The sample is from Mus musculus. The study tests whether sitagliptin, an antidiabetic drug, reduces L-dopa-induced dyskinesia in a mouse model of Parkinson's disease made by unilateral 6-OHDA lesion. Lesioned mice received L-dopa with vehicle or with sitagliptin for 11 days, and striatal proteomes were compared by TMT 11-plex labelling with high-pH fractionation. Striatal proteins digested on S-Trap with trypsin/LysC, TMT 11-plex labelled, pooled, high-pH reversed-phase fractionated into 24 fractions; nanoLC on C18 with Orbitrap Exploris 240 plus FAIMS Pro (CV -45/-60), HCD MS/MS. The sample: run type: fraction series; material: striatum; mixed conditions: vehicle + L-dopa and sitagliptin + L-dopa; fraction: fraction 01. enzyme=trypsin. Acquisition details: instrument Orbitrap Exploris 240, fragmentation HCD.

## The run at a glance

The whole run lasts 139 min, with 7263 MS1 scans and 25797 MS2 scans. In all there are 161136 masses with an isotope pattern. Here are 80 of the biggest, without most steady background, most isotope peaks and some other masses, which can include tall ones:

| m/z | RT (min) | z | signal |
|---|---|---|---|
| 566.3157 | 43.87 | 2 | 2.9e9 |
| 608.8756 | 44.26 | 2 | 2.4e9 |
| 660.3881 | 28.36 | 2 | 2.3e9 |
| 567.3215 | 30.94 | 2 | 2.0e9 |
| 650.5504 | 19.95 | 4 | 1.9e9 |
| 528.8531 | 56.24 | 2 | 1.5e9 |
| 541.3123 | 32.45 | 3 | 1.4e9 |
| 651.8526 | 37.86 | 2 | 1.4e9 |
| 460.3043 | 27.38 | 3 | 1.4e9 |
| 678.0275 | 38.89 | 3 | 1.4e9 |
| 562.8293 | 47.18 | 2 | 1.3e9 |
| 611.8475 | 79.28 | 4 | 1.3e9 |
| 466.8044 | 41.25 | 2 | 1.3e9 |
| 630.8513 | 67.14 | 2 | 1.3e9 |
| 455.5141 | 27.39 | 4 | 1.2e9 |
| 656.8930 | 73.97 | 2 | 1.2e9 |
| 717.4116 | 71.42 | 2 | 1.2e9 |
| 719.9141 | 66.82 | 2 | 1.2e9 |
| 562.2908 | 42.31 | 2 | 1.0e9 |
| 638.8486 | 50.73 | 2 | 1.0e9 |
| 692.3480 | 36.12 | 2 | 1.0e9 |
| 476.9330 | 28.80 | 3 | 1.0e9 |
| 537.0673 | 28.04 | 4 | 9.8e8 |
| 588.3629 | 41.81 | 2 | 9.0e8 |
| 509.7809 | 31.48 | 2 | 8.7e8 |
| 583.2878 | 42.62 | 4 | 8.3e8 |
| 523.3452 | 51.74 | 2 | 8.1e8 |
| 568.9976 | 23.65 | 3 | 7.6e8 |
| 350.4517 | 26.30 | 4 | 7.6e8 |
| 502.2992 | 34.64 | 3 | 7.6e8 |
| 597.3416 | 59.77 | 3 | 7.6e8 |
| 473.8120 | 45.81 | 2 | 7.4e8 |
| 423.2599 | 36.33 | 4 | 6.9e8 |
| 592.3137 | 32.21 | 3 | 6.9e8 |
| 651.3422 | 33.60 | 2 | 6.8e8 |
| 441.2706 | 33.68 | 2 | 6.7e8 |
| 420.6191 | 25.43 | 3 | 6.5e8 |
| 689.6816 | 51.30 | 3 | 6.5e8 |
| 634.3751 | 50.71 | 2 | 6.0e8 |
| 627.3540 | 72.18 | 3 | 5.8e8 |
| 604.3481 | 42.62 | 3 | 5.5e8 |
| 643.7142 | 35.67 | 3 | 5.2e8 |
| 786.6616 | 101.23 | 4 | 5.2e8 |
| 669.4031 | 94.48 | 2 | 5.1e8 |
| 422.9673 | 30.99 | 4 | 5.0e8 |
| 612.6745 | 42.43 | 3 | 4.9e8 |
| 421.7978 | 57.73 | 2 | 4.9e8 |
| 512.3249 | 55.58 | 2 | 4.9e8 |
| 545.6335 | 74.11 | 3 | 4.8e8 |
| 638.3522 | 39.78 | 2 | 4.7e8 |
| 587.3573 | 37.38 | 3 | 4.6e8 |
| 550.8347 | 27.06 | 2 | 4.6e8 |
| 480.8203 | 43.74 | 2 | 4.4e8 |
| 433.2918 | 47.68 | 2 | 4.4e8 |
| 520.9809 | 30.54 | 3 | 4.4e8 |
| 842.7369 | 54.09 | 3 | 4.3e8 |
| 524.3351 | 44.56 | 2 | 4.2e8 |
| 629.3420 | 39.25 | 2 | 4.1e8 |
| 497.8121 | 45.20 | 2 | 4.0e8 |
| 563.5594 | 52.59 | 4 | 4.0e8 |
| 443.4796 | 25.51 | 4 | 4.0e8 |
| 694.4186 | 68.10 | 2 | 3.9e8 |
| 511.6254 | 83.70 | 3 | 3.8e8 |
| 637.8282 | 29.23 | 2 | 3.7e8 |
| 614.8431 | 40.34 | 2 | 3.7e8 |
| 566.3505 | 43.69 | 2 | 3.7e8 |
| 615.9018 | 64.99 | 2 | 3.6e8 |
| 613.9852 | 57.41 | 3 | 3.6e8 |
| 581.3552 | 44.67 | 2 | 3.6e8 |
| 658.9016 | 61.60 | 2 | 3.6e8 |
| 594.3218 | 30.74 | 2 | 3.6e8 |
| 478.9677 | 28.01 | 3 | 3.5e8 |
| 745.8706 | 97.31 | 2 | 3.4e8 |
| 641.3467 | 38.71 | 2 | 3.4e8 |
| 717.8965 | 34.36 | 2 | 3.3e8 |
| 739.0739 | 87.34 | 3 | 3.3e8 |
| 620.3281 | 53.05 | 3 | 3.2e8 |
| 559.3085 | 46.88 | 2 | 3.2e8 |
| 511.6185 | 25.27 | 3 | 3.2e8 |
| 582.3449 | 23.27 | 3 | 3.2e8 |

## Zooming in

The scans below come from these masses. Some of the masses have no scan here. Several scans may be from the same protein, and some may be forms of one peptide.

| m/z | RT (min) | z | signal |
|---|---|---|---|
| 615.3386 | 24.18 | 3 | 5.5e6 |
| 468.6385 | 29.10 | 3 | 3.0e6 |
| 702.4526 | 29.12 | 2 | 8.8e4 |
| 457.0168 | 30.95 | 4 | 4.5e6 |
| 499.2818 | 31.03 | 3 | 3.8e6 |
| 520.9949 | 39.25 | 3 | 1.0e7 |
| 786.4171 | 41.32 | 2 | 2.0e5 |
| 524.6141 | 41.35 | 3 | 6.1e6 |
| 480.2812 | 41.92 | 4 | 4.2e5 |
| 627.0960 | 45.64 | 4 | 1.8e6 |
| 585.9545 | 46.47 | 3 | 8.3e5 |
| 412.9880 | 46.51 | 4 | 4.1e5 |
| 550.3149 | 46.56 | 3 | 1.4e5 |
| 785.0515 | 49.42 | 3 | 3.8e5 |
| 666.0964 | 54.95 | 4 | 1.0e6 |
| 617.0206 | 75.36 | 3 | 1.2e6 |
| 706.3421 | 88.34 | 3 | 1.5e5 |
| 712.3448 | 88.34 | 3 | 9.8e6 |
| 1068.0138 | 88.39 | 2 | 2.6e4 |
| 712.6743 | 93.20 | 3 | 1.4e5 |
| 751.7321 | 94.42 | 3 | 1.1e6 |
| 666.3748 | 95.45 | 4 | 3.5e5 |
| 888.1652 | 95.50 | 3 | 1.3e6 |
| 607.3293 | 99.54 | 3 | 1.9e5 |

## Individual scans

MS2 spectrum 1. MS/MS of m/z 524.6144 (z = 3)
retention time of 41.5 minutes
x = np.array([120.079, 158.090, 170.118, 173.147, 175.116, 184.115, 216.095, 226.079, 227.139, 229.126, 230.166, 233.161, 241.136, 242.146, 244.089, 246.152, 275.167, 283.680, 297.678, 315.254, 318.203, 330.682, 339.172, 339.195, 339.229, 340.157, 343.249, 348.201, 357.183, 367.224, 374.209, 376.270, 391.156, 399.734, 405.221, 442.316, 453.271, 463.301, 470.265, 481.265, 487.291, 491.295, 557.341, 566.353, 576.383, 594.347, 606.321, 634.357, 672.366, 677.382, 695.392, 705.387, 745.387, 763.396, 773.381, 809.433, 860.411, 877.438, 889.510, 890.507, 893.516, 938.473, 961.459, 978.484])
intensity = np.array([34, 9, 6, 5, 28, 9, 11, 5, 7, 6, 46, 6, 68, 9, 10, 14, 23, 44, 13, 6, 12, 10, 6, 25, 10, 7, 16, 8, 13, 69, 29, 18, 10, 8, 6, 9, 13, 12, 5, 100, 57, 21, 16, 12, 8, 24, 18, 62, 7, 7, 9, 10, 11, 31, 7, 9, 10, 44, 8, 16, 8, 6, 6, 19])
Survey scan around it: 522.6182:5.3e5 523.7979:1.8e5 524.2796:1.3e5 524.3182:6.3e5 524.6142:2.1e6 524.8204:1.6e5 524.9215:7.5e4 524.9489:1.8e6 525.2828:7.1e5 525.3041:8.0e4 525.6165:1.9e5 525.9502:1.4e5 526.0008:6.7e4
Peptide candidates:
1. [TMT6plex]-HNLTNEFLQAR, 99%
Source protein: H(+)/Cl(-) exchange transporter 6 (Clcn6, O35454)
Fragment ions:
- 175.116: y1
- 246.152: y2
- 374.209: y3
- 487.291: y4
- 634.357: y5
- 763.396: y6
- 877.438: y7
- 978.484: y8
- 367.224: b1
- 184.115: b1^2
- 481.265: b2
- 241.136: b2^2
- 594.347: b3
- 297.678: b3^2
- 695.392: b4
- 348.201: b4^2
- 809.433: b5
- 405.221: b5^2
- 938.473: b6
- 158.090: y1-NH3
- 229.126: y2-NH3
- 357.183: y3-NH3
- 470.265: y4-NH3
- 745.387: y6-H2O
- 860.411: y7-NH3
- 961.459: y8-NH3
- 677.382: b4-H2O
- 339.195: b4-H2O^2
- 339.229: a1
- 453.271: a2
- 566.353: a3
- 216.095: int TN
- 226.079: int NE-H2O
- 242.146: int LQ
- 244.089: int NE
- 391.156: int NEF
- 120.079: immonium F
- 230.166: cleaved tag

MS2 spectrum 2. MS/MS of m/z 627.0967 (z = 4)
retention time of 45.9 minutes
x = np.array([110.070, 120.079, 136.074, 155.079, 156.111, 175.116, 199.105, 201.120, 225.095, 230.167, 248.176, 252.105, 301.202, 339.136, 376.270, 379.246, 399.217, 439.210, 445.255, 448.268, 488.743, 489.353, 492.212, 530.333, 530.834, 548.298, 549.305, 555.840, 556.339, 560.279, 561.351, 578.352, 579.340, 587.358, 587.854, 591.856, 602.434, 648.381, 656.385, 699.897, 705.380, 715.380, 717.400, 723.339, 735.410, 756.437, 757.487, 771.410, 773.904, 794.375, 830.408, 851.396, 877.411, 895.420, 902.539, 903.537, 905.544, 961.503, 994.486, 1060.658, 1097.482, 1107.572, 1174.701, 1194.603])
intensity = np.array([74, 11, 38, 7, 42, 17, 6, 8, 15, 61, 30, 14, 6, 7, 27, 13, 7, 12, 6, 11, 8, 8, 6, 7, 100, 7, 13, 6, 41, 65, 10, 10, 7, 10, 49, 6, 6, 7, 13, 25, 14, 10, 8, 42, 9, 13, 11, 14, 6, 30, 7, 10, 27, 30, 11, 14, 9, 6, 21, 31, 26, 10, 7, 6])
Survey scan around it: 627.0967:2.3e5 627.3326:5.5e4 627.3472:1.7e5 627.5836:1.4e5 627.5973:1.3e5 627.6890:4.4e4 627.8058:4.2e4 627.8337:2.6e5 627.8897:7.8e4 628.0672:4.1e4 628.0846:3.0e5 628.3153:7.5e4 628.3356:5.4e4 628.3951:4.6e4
Peptide candidates:
1. [TMT6plex]-ASGN[Deamidated]YATVISHNPETK[TMT6plex]K[TMT6plex], 99%
Source protein: Large ribosomal subunit protein uL2 (Rpl8, P62918)
Fragment ions:
- 376.270: y1
- 1060.658: y5
- 530.834: y5^2
- 1174.701: y6
- 587.854: y6^2
- 656.385: y7^2
- 699.897: y8^2
- 756.437: y9^2
- 301.202: b1
- 445.255: b3
- 560.279: b4
- 723.339: b5
- 794.375: b6
- 895.420: b7
- 994.486: b8
- 1107.572: b9
- 1194.603: b10
- 579.340: y6-NH3^2
- 877.411: b7-H2O
- 201.120: int TV
- 225.095: int SH
- 252.105: int HN
- 339.136: int SHN
- 110.070: immonium H
- 136.074: immonium Y
- 230.167: cleaved tag

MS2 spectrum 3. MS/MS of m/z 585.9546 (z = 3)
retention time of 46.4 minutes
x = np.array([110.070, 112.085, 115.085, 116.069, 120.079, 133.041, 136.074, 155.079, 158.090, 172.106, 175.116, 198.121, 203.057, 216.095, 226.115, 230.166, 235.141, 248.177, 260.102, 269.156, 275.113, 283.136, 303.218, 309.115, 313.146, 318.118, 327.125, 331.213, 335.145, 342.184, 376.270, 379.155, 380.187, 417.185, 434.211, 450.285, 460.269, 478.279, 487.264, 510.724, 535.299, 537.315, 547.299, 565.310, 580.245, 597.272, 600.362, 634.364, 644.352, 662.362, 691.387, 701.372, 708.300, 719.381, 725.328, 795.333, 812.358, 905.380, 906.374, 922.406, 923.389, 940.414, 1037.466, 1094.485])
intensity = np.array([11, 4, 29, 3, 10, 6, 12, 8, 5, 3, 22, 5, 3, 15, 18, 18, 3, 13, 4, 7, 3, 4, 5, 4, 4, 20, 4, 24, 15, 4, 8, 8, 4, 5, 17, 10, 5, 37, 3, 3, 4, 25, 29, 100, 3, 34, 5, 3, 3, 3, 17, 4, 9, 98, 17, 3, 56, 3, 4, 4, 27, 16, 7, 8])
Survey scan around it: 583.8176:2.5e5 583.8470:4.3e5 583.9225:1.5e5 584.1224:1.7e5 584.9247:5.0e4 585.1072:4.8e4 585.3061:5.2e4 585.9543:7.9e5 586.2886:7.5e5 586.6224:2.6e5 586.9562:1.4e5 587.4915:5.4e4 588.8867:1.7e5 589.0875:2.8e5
Peptide candidates:
1. [TMT6plex]-TFSPGPQSQYVC[Carbamidomethyl]R, 99%
Source protein: Protein KIBRA (Wwc1, Q5SXA9)
Fragment ions:
- 175.116: y1
- 335.145: y2
- 434.211: y3
- 597.272: y4
- 725.328: y5
- 812.358: y6
- 940.414: y7
- 1037.466: y8
- 1094.485: y9
- 331.213: b1
- 478.279: b2
- 565.310: b3
- 662.362: b4
- 719.381: b5
- 158.090: y1-NH3
- 318.118: y2-NH3
- 417.185: y3-NH3
- 580.245: y4-NH3
- 708.300: y5-NH3
- 795.333: y6-NH3
- 922.406: y7-H2O
- 923.389: y7-NH3
- 510.724: y8-NH3^2
- 460.269: b2-H2O
- 547.299: b3-H2O
- 644.352: b4-H2O
- 701.372: b5-H2O
- 303.218: a1
- 450.285: a2
- 537.315: a3
- 634.364: a4
- 691.387: a5
- 155.079: int PG
- 198.121: int PQ-CO
- 216.095: int QS
- 226.115: int PQ
- 260.102: int VC[Carbamidomethyl]
- 283.136: int GPQ
- 313.146: int PQS
- 379.155: int SQY
- 380.187: int PGPQ
- 112.085: immonium R-NH3
- 120.079: immonium F
- 133.041: immonium C(cam)
- 136.074: immonium Y
- 230.166: cleaved tag

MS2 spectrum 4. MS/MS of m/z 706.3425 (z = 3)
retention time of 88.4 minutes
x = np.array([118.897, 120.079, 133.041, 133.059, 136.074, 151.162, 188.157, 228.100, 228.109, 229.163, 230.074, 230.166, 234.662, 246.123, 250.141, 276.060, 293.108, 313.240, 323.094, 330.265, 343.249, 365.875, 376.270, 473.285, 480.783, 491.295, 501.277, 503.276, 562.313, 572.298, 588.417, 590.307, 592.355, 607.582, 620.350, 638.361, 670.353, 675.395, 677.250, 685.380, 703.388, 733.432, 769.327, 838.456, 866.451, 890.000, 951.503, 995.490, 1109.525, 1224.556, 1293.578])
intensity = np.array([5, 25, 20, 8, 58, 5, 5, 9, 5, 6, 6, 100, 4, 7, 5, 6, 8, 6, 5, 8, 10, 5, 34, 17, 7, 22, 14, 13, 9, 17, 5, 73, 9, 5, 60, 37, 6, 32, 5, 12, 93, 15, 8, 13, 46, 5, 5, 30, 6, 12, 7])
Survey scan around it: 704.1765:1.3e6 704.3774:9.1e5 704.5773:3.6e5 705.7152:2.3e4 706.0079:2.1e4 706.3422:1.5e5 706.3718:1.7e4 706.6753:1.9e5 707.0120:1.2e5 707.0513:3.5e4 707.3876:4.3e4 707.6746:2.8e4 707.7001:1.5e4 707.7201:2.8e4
Peptide candidates: no peptide assigned

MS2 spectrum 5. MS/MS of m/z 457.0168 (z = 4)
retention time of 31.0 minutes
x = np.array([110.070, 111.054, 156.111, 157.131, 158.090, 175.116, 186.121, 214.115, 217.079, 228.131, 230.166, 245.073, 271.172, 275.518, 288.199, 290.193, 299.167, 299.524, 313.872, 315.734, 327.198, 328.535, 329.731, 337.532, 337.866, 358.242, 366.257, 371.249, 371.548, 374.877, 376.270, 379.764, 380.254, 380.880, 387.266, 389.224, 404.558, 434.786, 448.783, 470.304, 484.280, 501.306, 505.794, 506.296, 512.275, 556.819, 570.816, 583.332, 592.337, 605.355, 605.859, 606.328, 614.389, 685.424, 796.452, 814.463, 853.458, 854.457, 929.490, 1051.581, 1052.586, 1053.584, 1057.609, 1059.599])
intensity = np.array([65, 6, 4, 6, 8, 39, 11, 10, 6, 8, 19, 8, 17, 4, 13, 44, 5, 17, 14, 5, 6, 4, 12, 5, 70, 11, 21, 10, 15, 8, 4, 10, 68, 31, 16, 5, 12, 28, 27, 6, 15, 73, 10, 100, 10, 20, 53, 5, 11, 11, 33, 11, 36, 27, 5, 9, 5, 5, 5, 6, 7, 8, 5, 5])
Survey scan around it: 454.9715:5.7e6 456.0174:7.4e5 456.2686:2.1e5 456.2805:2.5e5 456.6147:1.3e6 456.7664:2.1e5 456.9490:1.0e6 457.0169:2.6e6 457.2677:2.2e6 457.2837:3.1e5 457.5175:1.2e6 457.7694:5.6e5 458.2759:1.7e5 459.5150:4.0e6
Peptide candidates:
1. [TMT6plex]-K[TMT6plex]ATHDEAINVLR, 99%
Source protein: Multiple PDZ domain protein (Mpdz, Q8VBX6)
Fragment ions:
- 175.116: y1
- 288.199: y2
- 387.266: y3
- 501.306: y4
- 614.389: y5
- 685.424: y6
- 814.463: y7
- 929.490: y8
- 329.731: b2^2
- 380.254: b3^2
- 448.783: b4^2
- 299.524: b4^3
- 506.296: b5^2
- 337.866: b5^3
- 570.816: b6^2
- 380.880: b6^3
- 606.328: b7^2
- 404.558: b7^3
- 158.090: y1-NH3
- 271.172: y2-NH3
- 484.280: y4-NH3
- 796.452: y7-H2O
- 371.249: b3-H2O^2
- 186.121: int NV-CO
- 214.115: int NV
- 217.079: int DE-CO
- 228.131: int IN
- 245.073: int DE
- 299.167: int AIN
- 327.198: int INV
- 110.070: immonium H
- 230.166: cleaved tag

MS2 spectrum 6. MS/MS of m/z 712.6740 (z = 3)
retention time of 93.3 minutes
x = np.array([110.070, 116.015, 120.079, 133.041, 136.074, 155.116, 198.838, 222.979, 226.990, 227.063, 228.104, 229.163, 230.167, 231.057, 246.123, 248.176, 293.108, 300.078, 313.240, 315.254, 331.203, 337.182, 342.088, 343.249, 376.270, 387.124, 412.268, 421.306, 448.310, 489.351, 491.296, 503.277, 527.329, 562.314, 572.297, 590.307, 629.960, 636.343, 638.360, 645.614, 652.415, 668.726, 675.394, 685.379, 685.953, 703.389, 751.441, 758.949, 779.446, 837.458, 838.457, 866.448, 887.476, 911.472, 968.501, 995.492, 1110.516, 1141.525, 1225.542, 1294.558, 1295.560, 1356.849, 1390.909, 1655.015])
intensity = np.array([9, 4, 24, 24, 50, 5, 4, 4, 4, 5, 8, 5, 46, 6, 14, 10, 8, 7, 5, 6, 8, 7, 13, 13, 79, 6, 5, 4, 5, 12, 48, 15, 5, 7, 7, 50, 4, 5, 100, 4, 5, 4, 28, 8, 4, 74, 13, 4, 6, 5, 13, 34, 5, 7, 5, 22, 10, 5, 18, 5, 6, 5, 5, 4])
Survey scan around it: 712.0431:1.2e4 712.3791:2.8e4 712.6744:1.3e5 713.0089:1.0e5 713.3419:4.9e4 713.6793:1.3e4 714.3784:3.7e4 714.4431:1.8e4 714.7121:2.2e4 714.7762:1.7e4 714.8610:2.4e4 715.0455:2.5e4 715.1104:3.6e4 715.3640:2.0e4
Peptide candidates:
1. [TMT6plex]-LC[Carbamidomethyl]SLYEN[Deamidated]DC[Carbamidomethyl]IFDK[TMT6plex], 99%
Source protein: Serine/threonine-protein phosphatase 2A 55 kDa regulatory subunit B alpha isoform (Ppp2r2a, Q6P1F6) (or a close relative)
Fragment ions:
- 376.270: y1
- 491.296: y2
- 638.360: y3
- 751.441: y4
- 911.472: y5
- 1141.525: y7
- 343.249: b1
- 503.277: b2
- 590.307: b3
- 703.389: b4
- 866.448: b5
- 995.492: b6
- 1110.516: b7
- 1225.542: b8
- 572.297: b3-H2O
- 685.379: b4-H2O
- 315.254: a1
- 562.314: a3
- 675.394: a4
- 838.457: a5
- 231.057: int N[Deamidated]D
- 293.108: int YE
- 120.079: immonium F
- 133.041: immonium C(cam)
- 136.074: immonium Y
- 230.167: cleaved tag

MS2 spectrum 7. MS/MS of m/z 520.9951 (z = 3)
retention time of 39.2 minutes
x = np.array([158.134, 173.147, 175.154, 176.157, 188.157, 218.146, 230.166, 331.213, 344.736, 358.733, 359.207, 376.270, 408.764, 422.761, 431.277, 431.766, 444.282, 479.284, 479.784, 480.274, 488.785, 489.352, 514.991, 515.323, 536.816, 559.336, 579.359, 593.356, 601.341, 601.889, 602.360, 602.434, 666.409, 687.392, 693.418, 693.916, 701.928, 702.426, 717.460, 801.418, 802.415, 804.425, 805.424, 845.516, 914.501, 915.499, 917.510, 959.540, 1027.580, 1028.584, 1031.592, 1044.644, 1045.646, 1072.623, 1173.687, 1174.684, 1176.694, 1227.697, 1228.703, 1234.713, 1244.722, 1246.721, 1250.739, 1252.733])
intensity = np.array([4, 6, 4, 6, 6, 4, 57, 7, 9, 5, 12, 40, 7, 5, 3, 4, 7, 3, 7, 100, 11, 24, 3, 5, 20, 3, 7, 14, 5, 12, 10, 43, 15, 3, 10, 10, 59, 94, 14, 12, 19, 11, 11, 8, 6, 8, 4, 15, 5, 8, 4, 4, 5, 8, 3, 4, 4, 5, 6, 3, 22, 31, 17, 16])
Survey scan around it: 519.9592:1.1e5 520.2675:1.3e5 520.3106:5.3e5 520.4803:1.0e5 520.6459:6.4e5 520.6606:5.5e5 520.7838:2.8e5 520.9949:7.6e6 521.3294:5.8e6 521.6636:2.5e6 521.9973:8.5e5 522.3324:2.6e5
Peptide candidates:
1. [TMT6plex]-EK[TMT6plex]QDLIK[TMT6plex], 99%
Source protein: Protein KIBRA (Wwc1, Q5SXA9)
Fragment ions:
- 376.270: y1
- 489.352: y2
- 602.434: y3
- 717.460: y4
- 845.516: y5
- 601.889: y6^2
- 359.207: b1
- 358.733: b2^2
- 422.761: b3^2
- 959.540: b4
- 480.274: b4^2
- 1072.623: b5
- 536.816: b5^2
- 593.356: b6^2
- 331.213: a1
- 514.991: precursor-H2O^3
- 515.323: precursor-NH3^3
- 601.341: int K[TMT6plex]QD
- 230.166: cleaved tag

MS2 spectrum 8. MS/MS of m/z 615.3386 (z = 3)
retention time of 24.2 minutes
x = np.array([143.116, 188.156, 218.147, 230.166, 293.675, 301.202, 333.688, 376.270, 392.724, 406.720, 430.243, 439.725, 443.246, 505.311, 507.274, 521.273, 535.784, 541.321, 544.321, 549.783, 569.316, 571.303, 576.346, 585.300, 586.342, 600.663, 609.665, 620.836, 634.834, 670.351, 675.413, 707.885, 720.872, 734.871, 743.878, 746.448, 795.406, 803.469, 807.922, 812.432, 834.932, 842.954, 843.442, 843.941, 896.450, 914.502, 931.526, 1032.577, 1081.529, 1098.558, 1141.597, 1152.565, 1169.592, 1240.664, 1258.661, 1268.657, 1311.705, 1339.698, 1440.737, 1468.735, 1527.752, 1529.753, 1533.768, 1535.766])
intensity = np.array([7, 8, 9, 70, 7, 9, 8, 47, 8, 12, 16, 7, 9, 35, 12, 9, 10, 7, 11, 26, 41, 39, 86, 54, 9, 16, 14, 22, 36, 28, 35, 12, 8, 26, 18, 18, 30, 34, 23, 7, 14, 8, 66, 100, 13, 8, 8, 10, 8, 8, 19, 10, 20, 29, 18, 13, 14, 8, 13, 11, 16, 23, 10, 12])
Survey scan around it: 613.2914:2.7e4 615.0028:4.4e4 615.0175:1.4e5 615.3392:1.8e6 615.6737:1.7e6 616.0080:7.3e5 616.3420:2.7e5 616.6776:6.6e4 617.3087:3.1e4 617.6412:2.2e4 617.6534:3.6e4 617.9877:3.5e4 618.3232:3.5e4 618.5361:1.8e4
Peptide candidates:
1. [TMT6plex]-AERPETQGAVAEK[TMT6plex], 99%
Source protein: Ras and Rab interactor 1 (Rin1, Q921Q7)
Fragment ions:
- 376.270: y1
- 505.311: y2
- 576.346: y3
- 675.413: y4
- 746.448: y5
- 803.469: y6
- 931.526: y7
- 1032.577: y8
- 1258.661: y10
- 707.885: y11^2
- 301.202: b1
- 430.243: b2
- 586.342: b3
- 293.675: b3^2
- 812.432: b5
- 406.720: b5^2
- 521.273: b7^2
- 1098.558: b8
- 549.783: b8^2
- 1169.592: b9
- 585.300: b9^2
- 1268.657: b10
- 634.834: b10^2
- 1339.698: b11
- 670.351: b11^2
- 1468.735: b12
- 734.871: b12^2
- 914.502: y7-NH3
- 1240.664: y10-H2O
- 620.836: y10-H2O^2
- 569.316: b3-NH3
- 333.688: b4-NH3^2
- 795.406: b5-NH3
- 896.450: b6-NH3
- 1081.529: b8-NH3
- 1152.565: b9-NH3
- 1141.597: a9
- 1311.705: a11
- 1440.737: a12
- 609.665: precursor-NH3^3
- 230.166: cleaved tag

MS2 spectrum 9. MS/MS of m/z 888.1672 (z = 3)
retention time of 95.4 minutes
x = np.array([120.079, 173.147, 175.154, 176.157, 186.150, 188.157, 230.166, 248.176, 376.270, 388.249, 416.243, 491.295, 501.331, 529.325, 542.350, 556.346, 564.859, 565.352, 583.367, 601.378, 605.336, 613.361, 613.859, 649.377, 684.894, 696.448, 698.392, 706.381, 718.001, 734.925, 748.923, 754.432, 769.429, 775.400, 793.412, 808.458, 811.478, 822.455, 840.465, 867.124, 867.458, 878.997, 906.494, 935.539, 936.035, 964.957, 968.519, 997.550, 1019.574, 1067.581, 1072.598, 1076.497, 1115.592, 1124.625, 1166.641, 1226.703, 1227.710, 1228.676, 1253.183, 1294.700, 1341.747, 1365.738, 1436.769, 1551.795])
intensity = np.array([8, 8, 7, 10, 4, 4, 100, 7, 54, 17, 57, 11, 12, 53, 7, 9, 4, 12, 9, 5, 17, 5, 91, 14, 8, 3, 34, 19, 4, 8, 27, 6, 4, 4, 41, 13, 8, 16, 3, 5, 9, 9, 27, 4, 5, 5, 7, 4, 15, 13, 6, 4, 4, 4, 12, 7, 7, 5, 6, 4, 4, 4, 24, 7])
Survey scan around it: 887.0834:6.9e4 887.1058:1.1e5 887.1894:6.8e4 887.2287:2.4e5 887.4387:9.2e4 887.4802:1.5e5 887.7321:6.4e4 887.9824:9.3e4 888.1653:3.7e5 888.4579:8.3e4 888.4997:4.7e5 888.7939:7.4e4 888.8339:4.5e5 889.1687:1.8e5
Peptide candidates:
1. [TMT6plex]-WLPQK[TMT6plex]N[Deamidated]AAQFLLSTNDK[TMT6plex], 99%
Source protein: Serine/threonine-protein phosphatase 2A 55 kDa regulatory subunit B alpha isoform (Ppp2r2a, Q6P1F6)
Fragment ions:
- 376.270: y1
- 491.295: y2
- 605.336: y3
- 706.381: y4
- 793.412: y5
- 906.494: y6
- 1019.574: y7
- 1166.641: y8
- 1294.700: y9
- 1365.738: y10
- 1436.769: y11
- 1551.795: y12
- 1067.581: y15^2
- 416.243: b1
- 529.325: b2
- 754.432: b4
- 556.346: b5^2
- 1226.703: b6
- 613.859: b6^2
- 649.377: b7^2
- 684.894: b8^2
- 748.923: b9^2
- 822.455: b10^2
- 878.997: b11^2
- 935.539: b12^2
- 775.400: y5-H2O
- 388.249: a1
- 501.331: a2
- 583.367: int PQK[TMT6plex]
- 696.448: int LPQK[TMT6plex]
- 698.392: int PQK[TMT6plex]N[Deamidated]
- 769.429: int PQK[TMT6plex]N[Deamidated]A
- 840.465: int PQK[TMT6plex]N[Deamidated]AA
- 120.079: immonium F
- 230.166: cleaved tag
- 936.035: b12^2 iso1
- 1227.710: b6 iso1

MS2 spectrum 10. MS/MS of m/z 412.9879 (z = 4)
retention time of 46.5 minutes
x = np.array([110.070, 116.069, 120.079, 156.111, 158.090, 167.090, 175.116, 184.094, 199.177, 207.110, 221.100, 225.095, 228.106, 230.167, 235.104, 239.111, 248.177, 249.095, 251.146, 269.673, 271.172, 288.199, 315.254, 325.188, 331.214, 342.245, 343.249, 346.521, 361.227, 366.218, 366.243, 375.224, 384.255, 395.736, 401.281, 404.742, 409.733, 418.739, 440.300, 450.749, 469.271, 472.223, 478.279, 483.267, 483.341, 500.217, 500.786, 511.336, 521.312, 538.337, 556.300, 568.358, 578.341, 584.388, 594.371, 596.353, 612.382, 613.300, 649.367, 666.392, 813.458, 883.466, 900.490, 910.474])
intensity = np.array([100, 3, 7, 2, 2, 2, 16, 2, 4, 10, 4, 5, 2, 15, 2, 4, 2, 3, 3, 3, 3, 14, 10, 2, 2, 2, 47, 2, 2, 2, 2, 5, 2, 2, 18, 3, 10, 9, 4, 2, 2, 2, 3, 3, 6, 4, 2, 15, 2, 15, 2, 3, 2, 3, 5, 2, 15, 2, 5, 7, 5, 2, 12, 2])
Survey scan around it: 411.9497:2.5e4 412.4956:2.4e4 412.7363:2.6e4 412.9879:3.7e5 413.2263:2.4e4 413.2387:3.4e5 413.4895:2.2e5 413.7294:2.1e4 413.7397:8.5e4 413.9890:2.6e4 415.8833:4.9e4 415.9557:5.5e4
Peptide candidates:
1. [TMT6plex]-LPATHSFQHLLR, 99%
Source protein: Ras and Rab interactor 1 (Rin1, Q921Q7)
Fragment ions:
- 175.116: y1
- 288.199: y2
- 401.281: y3
- 538.337: y4
- 269.673: y4^2
- 666.392: y5
- 813.458: y6
- 900.490: y7
- 450.749: y7^2
- 346.521: y8^3
- 343.249: b1
- 440.300: b2
- 511.336: b3
- 612.382: b4
- 375.224: b5^2
- 418.739: b6^2
- 556.300: b8^2
- 158.090: y1-NH3
- 271.172: y2-NH3
- 384.255: y3-NH3
- 521.312: y4-NH3
- 649.367: y5-NH3
- 325.188: y5-NH3^2
- 883.466: y7-NH3
- 594.371: b4-H2O
- 366.218: b5-H2O^2
- 409.733: b6-H2O^2
- 483.267: b7-H2O^2
- 315.254: a1
- 483.341: a3
- 584.388: a4
- 207.110: int SF-CO
- 221.100: int TH-H2O
- 225.095: int HS
- 235.104: int SF
- 239.111: int TH
- 251.146: int HL
- 500.217: int HSFQ
- 110.070: immonium H
- 120.079: immonium F
- 230.167: cleaved tag

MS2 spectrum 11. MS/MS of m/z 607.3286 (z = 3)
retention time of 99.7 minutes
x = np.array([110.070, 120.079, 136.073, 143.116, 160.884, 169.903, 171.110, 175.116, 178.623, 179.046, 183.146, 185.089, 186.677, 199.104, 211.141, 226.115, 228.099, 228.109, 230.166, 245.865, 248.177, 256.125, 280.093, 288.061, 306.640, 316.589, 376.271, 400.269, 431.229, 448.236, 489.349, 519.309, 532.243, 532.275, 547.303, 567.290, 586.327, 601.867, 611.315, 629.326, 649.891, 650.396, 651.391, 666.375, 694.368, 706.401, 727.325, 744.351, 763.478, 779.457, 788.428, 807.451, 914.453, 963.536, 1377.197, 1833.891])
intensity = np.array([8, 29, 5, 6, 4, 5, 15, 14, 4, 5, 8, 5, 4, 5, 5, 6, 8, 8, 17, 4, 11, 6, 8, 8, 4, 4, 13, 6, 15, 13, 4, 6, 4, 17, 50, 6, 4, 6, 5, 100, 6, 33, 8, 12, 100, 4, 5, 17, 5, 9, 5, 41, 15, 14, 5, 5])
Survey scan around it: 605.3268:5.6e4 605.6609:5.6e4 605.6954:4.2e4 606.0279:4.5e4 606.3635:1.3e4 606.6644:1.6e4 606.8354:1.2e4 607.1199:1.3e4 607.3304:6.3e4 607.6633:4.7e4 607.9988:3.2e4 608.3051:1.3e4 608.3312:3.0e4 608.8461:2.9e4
Peptide candidates:
1. [TMT6plex]-MSVFIVGIDPTGAAGR, 99%
Source protein: Multiple PDZ domain protein (Mpdz, Q8VBX6)
Fragment ions:
- 175.116: y1
- 431.229: y5
- 532.275: y6
- 629.326: y7
- 744.351: y8
- 914.453: y10
- 448.236: b2
- 547.303: b3
- 694.368: b4
- 807.451: b5
- 963.536: b7
- 611.315: y7-H2O
- 727.325: y8-NH3
- 519.309: a3
- 666.375: a4
- 779.457: a5
- 143.116: int GI-CO
- 171.110: int GI
- 199.104: int PT
- 256.125: int PTG
- 120.079: immonium F
- 230.166: cleaved tag

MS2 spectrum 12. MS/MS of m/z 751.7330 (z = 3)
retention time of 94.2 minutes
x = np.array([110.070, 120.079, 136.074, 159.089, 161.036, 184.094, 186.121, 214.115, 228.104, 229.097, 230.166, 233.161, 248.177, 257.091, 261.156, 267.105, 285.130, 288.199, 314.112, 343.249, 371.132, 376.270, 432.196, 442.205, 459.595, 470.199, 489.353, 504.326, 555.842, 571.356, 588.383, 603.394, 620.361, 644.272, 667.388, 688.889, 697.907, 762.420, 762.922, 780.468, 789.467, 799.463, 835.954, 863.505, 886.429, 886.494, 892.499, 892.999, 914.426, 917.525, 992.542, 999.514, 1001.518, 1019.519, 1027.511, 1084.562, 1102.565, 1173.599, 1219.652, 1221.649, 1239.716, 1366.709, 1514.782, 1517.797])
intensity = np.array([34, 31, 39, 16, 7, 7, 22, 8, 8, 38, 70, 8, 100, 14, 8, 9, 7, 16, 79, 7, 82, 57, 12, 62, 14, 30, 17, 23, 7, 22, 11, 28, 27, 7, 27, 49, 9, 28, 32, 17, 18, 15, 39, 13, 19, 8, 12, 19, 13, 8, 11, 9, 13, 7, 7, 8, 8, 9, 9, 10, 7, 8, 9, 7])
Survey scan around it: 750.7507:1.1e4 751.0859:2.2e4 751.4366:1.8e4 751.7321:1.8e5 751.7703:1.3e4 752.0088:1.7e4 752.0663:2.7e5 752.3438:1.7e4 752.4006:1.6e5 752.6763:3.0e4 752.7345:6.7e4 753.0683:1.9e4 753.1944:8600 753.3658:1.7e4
Peptide candidates:
1. [TMT6plex]-LLDK[Succinyl]SDTAYQWNLK[TMT6plex], 90%
Source protein: Oligodendrocyte-myelin glycoprotein (Omg, Q63912)
Fragment ions:
- 376.270: y1
- 489.353: y2
- 603.394: y3
- 789.467: y4
- 917.525: y5
- 343.249: b1
- 571.356: b3
- 799.463: b4
- 886.494: b5
- 1001.518: b6
- 1102.565: b7
- 1173.599: b8
- 1084.562: b7-H2O
- 136.074: immonium Y
- 159.089: immonium W
- 230.166: cleaved tag

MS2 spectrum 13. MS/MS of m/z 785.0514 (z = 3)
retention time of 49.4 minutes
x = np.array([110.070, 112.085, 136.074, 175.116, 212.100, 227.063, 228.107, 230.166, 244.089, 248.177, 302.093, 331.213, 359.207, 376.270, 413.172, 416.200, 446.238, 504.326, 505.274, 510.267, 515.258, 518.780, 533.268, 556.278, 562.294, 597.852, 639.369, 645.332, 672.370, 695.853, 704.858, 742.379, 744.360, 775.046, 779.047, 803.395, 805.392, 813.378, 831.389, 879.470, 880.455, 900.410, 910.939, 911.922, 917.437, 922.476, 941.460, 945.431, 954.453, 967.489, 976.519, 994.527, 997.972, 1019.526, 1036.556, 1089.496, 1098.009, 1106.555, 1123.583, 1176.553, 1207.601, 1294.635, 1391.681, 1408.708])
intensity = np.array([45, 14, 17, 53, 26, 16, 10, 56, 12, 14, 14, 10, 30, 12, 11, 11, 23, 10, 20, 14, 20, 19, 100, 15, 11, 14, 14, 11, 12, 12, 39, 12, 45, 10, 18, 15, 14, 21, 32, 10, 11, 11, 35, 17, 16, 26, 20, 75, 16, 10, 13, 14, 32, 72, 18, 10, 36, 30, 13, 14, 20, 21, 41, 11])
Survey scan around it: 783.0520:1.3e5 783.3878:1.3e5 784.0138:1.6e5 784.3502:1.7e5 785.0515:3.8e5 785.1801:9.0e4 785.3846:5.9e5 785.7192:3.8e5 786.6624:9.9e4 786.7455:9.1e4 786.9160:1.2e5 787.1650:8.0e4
Peptide candidates:
1. [TMT6plex]-ESSPNSNPSTSPGGIRFFSR, 99%
Source protein: 5'-AMP-activated protein kinase subunit gamma-2 (Prkag2, Q91WG5)
Fragment ions:
- 175.116: y1
- 556.278: y4
- 1036.556: y9
- 518.780: y9^2
- 1123.583: y10
- 562.294: y10^2
- 1408.708: y13
- 704.858: y13^2
- 805.392: y15^2
- 910.939: y17^2
- 954.453: y18^2
- 997.972: y19^2
- 359.207: b1
- 446.238: b2
- 533.268: b3
- 744.360: b5
- 831.389: b6
- 945.431: b7
- 922.476: y8-NH3
- 1019.526: y9-NH3
- 510.267: y9-NH3^2
- 1106.555: y10-NH3
- 1207.601: y11-NH3
- 1294.635: y12-NH3
- 1391.681: y13-NH3
- 695.853: y13-H2O^2
- 515.258: b3-H2O
- 813.378: b6-H2O
- 331.213: a1
- 505.274: a3
- 803.395: a6
- 917.437: a7
- 779.047: precursor-H2O^3
- 212.100: int PN
- 413.172: int PNSN
- 112.085: immonium R-NH3
- 230.166: cleaved tag

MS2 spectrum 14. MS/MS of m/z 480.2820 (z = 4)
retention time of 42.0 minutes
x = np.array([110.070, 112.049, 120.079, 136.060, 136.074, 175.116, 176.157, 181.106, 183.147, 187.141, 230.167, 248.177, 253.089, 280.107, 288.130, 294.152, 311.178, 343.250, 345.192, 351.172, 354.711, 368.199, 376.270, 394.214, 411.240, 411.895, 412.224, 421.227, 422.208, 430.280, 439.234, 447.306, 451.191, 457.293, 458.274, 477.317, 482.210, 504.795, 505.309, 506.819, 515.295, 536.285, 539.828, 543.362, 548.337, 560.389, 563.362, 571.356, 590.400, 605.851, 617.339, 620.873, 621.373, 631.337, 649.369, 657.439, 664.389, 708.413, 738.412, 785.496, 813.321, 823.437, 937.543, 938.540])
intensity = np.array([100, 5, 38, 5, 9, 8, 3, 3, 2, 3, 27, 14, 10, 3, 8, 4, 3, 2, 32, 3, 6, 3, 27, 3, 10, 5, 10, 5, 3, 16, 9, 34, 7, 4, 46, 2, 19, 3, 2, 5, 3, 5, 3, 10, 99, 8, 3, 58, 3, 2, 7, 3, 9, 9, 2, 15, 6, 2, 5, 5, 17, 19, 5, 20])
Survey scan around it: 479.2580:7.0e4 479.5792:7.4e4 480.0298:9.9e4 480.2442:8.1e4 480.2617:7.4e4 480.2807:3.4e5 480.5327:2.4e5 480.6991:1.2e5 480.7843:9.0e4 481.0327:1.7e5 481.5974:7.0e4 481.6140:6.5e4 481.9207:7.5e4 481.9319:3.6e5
Peptide candidates:
1. [TMT6plex]-DIIHDPGRGAPLAK[TMT6plex], 99%
Source protein: Large ribosomal subunit protein uL2 (Rpl8, P62918)
Fragment ions:
- 376.270: y1
- 447.306: y2
- 560.389: y3
- 657.439: y4
- 785.496: y6
- 548.337: y9^2
- 605.851: y10^2
- 345.192: b1
- 458.274: b2
- 571.356: b3
- 708.413: b4
- 354.711: b4^2
- 823.437: b5
- 412.224: b5^2
- 631.337: b10^2
- 421.227: b10^3
- 539.828: y9-NH3^2
- 430.280: a2
- 543.362: a3
- 253.089: int HD
- 311.178: int PGR
- 368.199: int PGRG
- 439.234: int PGRGA
- 536.285: int PGRGAP
- 110.070: immonium H
- 230.167: cleaved tag

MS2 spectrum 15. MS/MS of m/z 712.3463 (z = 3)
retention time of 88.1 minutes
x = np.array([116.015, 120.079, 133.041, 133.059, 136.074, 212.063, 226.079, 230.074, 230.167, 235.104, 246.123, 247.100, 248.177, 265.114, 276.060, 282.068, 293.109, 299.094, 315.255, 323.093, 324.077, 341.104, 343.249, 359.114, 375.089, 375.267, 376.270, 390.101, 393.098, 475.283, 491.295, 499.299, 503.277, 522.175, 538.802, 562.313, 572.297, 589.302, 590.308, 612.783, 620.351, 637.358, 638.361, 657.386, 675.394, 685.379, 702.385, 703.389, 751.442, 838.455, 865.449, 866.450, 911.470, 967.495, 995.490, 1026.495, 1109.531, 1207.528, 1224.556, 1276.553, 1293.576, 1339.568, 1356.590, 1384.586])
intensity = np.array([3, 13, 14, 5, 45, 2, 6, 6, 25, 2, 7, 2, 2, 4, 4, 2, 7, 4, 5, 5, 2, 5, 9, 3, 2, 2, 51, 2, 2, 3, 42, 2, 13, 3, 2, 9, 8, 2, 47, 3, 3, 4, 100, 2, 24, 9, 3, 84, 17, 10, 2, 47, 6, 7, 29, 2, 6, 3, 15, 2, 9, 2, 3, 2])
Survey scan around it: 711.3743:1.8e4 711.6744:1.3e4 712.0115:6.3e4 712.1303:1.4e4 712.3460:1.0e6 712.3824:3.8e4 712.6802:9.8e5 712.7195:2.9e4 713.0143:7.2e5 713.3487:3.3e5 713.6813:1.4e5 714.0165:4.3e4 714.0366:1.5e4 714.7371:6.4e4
Compared with scan 6, this peptide measures about 0.98 Da lighter. The peaks in common include that scan's b4, b5, b6, y1, y2, y3, y4 and y5. Moved by the same mass: scan 6's b7 to 1109.531, b8 to 1224.556.
Peptide candidates:
1. [TMT6plex]-LC[Carbamidomethyl]SLYENDC[Carbamidomethyl]IFDK[TMT6plex], 99%
Source protein: Serine/threonine-protein phosphatase 2A 55 kDa regulatory subunit B alpha isoform (Ppp2r2a, Q6P1F6) (or a close relative)
Fragment ions:
- 376.270: y1
- 491.295: y2
- 638.361: y3
- 751.442: y4
- 911.470: y5
- 1026.495: y6
- 343.249: b1
- 503.277: b2
- 590.308: b3
- 703.389: b4
- 866.450: b5
- 995.490: b6
- 1109.531: b7
- 1224.556: b8
- 1384.586: b9
- 620.351: y3-H2O
- 572.297: b3-H2O
- 685.379: b4-H2O
- 1207.528: b8-NH3
- 315.255: a1
- 475.283: a2
- 562.313: a3
- 675.394: a4
- 838.455: a5
- 967.495: a6
- 1356.590: a9
- 230.074: int ND
- 265.114: int YE-CO
- 276.060: int DC[Carbamidomethyl]
- 293.109: int YE
- 341.104: int END-H2O
- 359.114: int END
- 390.101: int NDC[Carbamidomethyl]
- 522.175: int YEND
- 120.079: immonium F
- 133.041: immonium C(cam)
- 136.074: immonium Y
- 230.167: cleaved tag

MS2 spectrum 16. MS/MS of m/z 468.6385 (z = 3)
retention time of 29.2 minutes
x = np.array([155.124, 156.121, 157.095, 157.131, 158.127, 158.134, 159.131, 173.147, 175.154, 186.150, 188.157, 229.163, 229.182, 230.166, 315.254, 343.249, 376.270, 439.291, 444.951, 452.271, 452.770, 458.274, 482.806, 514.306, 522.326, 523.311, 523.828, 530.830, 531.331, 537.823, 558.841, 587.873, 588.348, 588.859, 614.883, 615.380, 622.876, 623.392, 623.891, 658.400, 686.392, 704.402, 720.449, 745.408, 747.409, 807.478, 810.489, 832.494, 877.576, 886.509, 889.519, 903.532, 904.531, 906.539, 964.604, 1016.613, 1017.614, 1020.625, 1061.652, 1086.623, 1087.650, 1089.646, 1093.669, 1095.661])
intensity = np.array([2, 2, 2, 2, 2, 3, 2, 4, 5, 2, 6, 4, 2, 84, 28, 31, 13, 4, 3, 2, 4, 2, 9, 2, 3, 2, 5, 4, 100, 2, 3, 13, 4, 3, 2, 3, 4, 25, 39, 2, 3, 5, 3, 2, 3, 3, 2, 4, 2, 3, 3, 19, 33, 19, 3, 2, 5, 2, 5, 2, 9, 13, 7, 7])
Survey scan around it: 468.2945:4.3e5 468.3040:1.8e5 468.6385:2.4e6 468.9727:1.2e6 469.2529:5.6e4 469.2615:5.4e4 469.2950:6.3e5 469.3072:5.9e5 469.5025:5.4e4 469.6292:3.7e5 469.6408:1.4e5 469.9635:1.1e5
Peptide candidates:
1. [TMT6plex]-LPSGSK[TMT6plex]K[TMT6plex], 98%
Source protein: Large ribosomal subunit protein uL2 (Rpl8, P62918)
Fragment ions:
- 376.270: y1
- 877.576: y4
- 439.291: y4^2
- 964.604: y5
- 482.806: y5^2
- 1061.652: y6
- 531.331: y6^2
- 343.249: b1
- 522.326: y6-H2O^2
- 315.254: a1
- 686.392: int PSGSK[TMT6plex]
- 230.166: cleaved tag

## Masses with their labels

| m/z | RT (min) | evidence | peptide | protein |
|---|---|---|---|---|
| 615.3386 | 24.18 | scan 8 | [TMT6plex]-AERPETQGAVAEK[TMT6plex] | Rin1 |
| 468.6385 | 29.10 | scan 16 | [TMT6plex]-LPSGSK[TMT6plex]K[TMT6plex] | Rpl8 |
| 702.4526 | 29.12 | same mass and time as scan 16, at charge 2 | [TMT6plex]-LPSGSK[TMT6plex]K[TMT6plex] | Rpl8 |
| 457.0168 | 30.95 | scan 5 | [TMT6plex]-K[TMT6plex]ATHDEAINVLR | Mpdz |
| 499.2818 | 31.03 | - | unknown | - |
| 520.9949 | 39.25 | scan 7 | [TMT6plex]-EK[TMT6plex]QDLIK[TMT6plex] | Wwc1 |
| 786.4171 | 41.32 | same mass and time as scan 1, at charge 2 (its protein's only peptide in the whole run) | [TMT6plex]-HNLTNEFLQAR | Clcn6 (rests on one peptide) |
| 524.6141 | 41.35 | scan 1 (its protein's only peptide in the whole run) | [TMT6plex]-HNLTNEFLQAR | Clcn6 (rests on one peptide) |
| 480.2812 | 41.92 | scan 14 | [TMT6plex]-DIIHDPGRGAPLAK[TMT6plex] | Rpl8 |
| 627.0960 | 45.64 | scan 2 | [TMT6plex]-ASGN[Deamidated]YATVISHNPETK[TMT6plex]K[TMT6plex] | Rpl8 |
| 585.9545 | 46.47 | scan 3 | [TMT6plex]-TFSPGPQSQYVC[Carbamidomethyl]R | Wwc1 |
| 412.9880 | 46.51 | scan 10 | [TMT6plex]-LPATHSFQHLLR | Rin1 |
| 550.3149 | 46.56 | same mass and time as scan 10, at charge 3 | [TMT6plex]-LPATHSFQHLLR | Rin1 |
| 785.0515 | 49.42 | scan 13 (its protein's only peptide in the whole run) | [TMT6plex]-ESSPNSNPSTSPGGIRFFSR | Prkag2 (rests on one peptide) |
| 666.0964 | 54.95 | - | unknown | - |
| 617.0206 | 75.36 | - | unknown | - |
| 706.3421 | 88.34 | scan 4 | unknown | - |
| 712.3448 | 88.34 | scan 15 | [TMT6plex]-LC[Carbamidomethyl]SLYENDC[Carbamidomethyl]IFDK[TMT6plex] | Ppp2r2a (or a close relative) |
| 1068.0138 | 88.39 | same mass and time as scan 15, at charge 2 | [TMT6plex]-LC[Carbamidomethyl]SLYENDC[Carbamidomethyl]IFDK[TMT6plex] | Ppp2r2a (or a close relative) |
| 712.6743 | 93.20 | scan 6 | [TMT6plex]-LC[Carbamidomethyl]SLYEN[Deamidated]DC[Carbamidomethyl]IFDK[TMT6plex] | Ppp2r2a (or a close relative) |
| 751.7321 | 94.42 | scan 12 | [TMT6plex]-LLDK[Succinyl]SDTAYQWNLK[TMT6plex] | Omg |
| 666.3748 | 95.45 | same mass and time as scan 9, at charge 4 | [TMT6plex]-WLPQK[TMT6plex]N[Deamidated]AAQFLLSTNDK[TMT6plex] | Ppp2r2a |
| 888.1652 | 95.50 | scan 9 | [TMT6plex]-WLPQK[TMT6plex]N[Deamidated]AAQFLLSTNDK[TMT6plex] | Ppp2r2a |
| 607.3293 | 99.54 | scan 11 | [TMT6plex]-MSVFIVGIDPTGAAGR | Mpdz |

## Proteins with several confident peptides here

- Scans 2, 14 and 16: 3 peptides of Large ribosomal subunit protein uL2 (Rpl8, P62918). These scans cover residues 47-60, 129-145 and 150-156 of its 257 residues.
- Scans 3 and 7: 2 peptides of Protein KIBRA (Wwc1, Q5SXA9). These scans cover residues 234-240 and 921-933 of its 1104 residues.
- Scans 5 and 11: 2 peptides of Multiple PDZ domain protein (Mpdz, Q8VBX6). These scans cover residues 1361-1376 and 1672-1683 of its 2055 residues.
- Scans 6, 9 and 15: 2 peptides of Serine/threonine-protein phosphatase 2A 55 kDa regulatory subunit B alpha isoform (Ppp2r2a, Q6P1F6). These scans cover residues 101-117 and 333-345 of its 447 residues. 1 of the peptides could also come from a close relative.
- Scans 8 and 10: 2 peptides of Ras and Rab interactor 1 (Rin1, Q921Q7). These scans cover residues 607-618 and 693-705 of its 763 residues.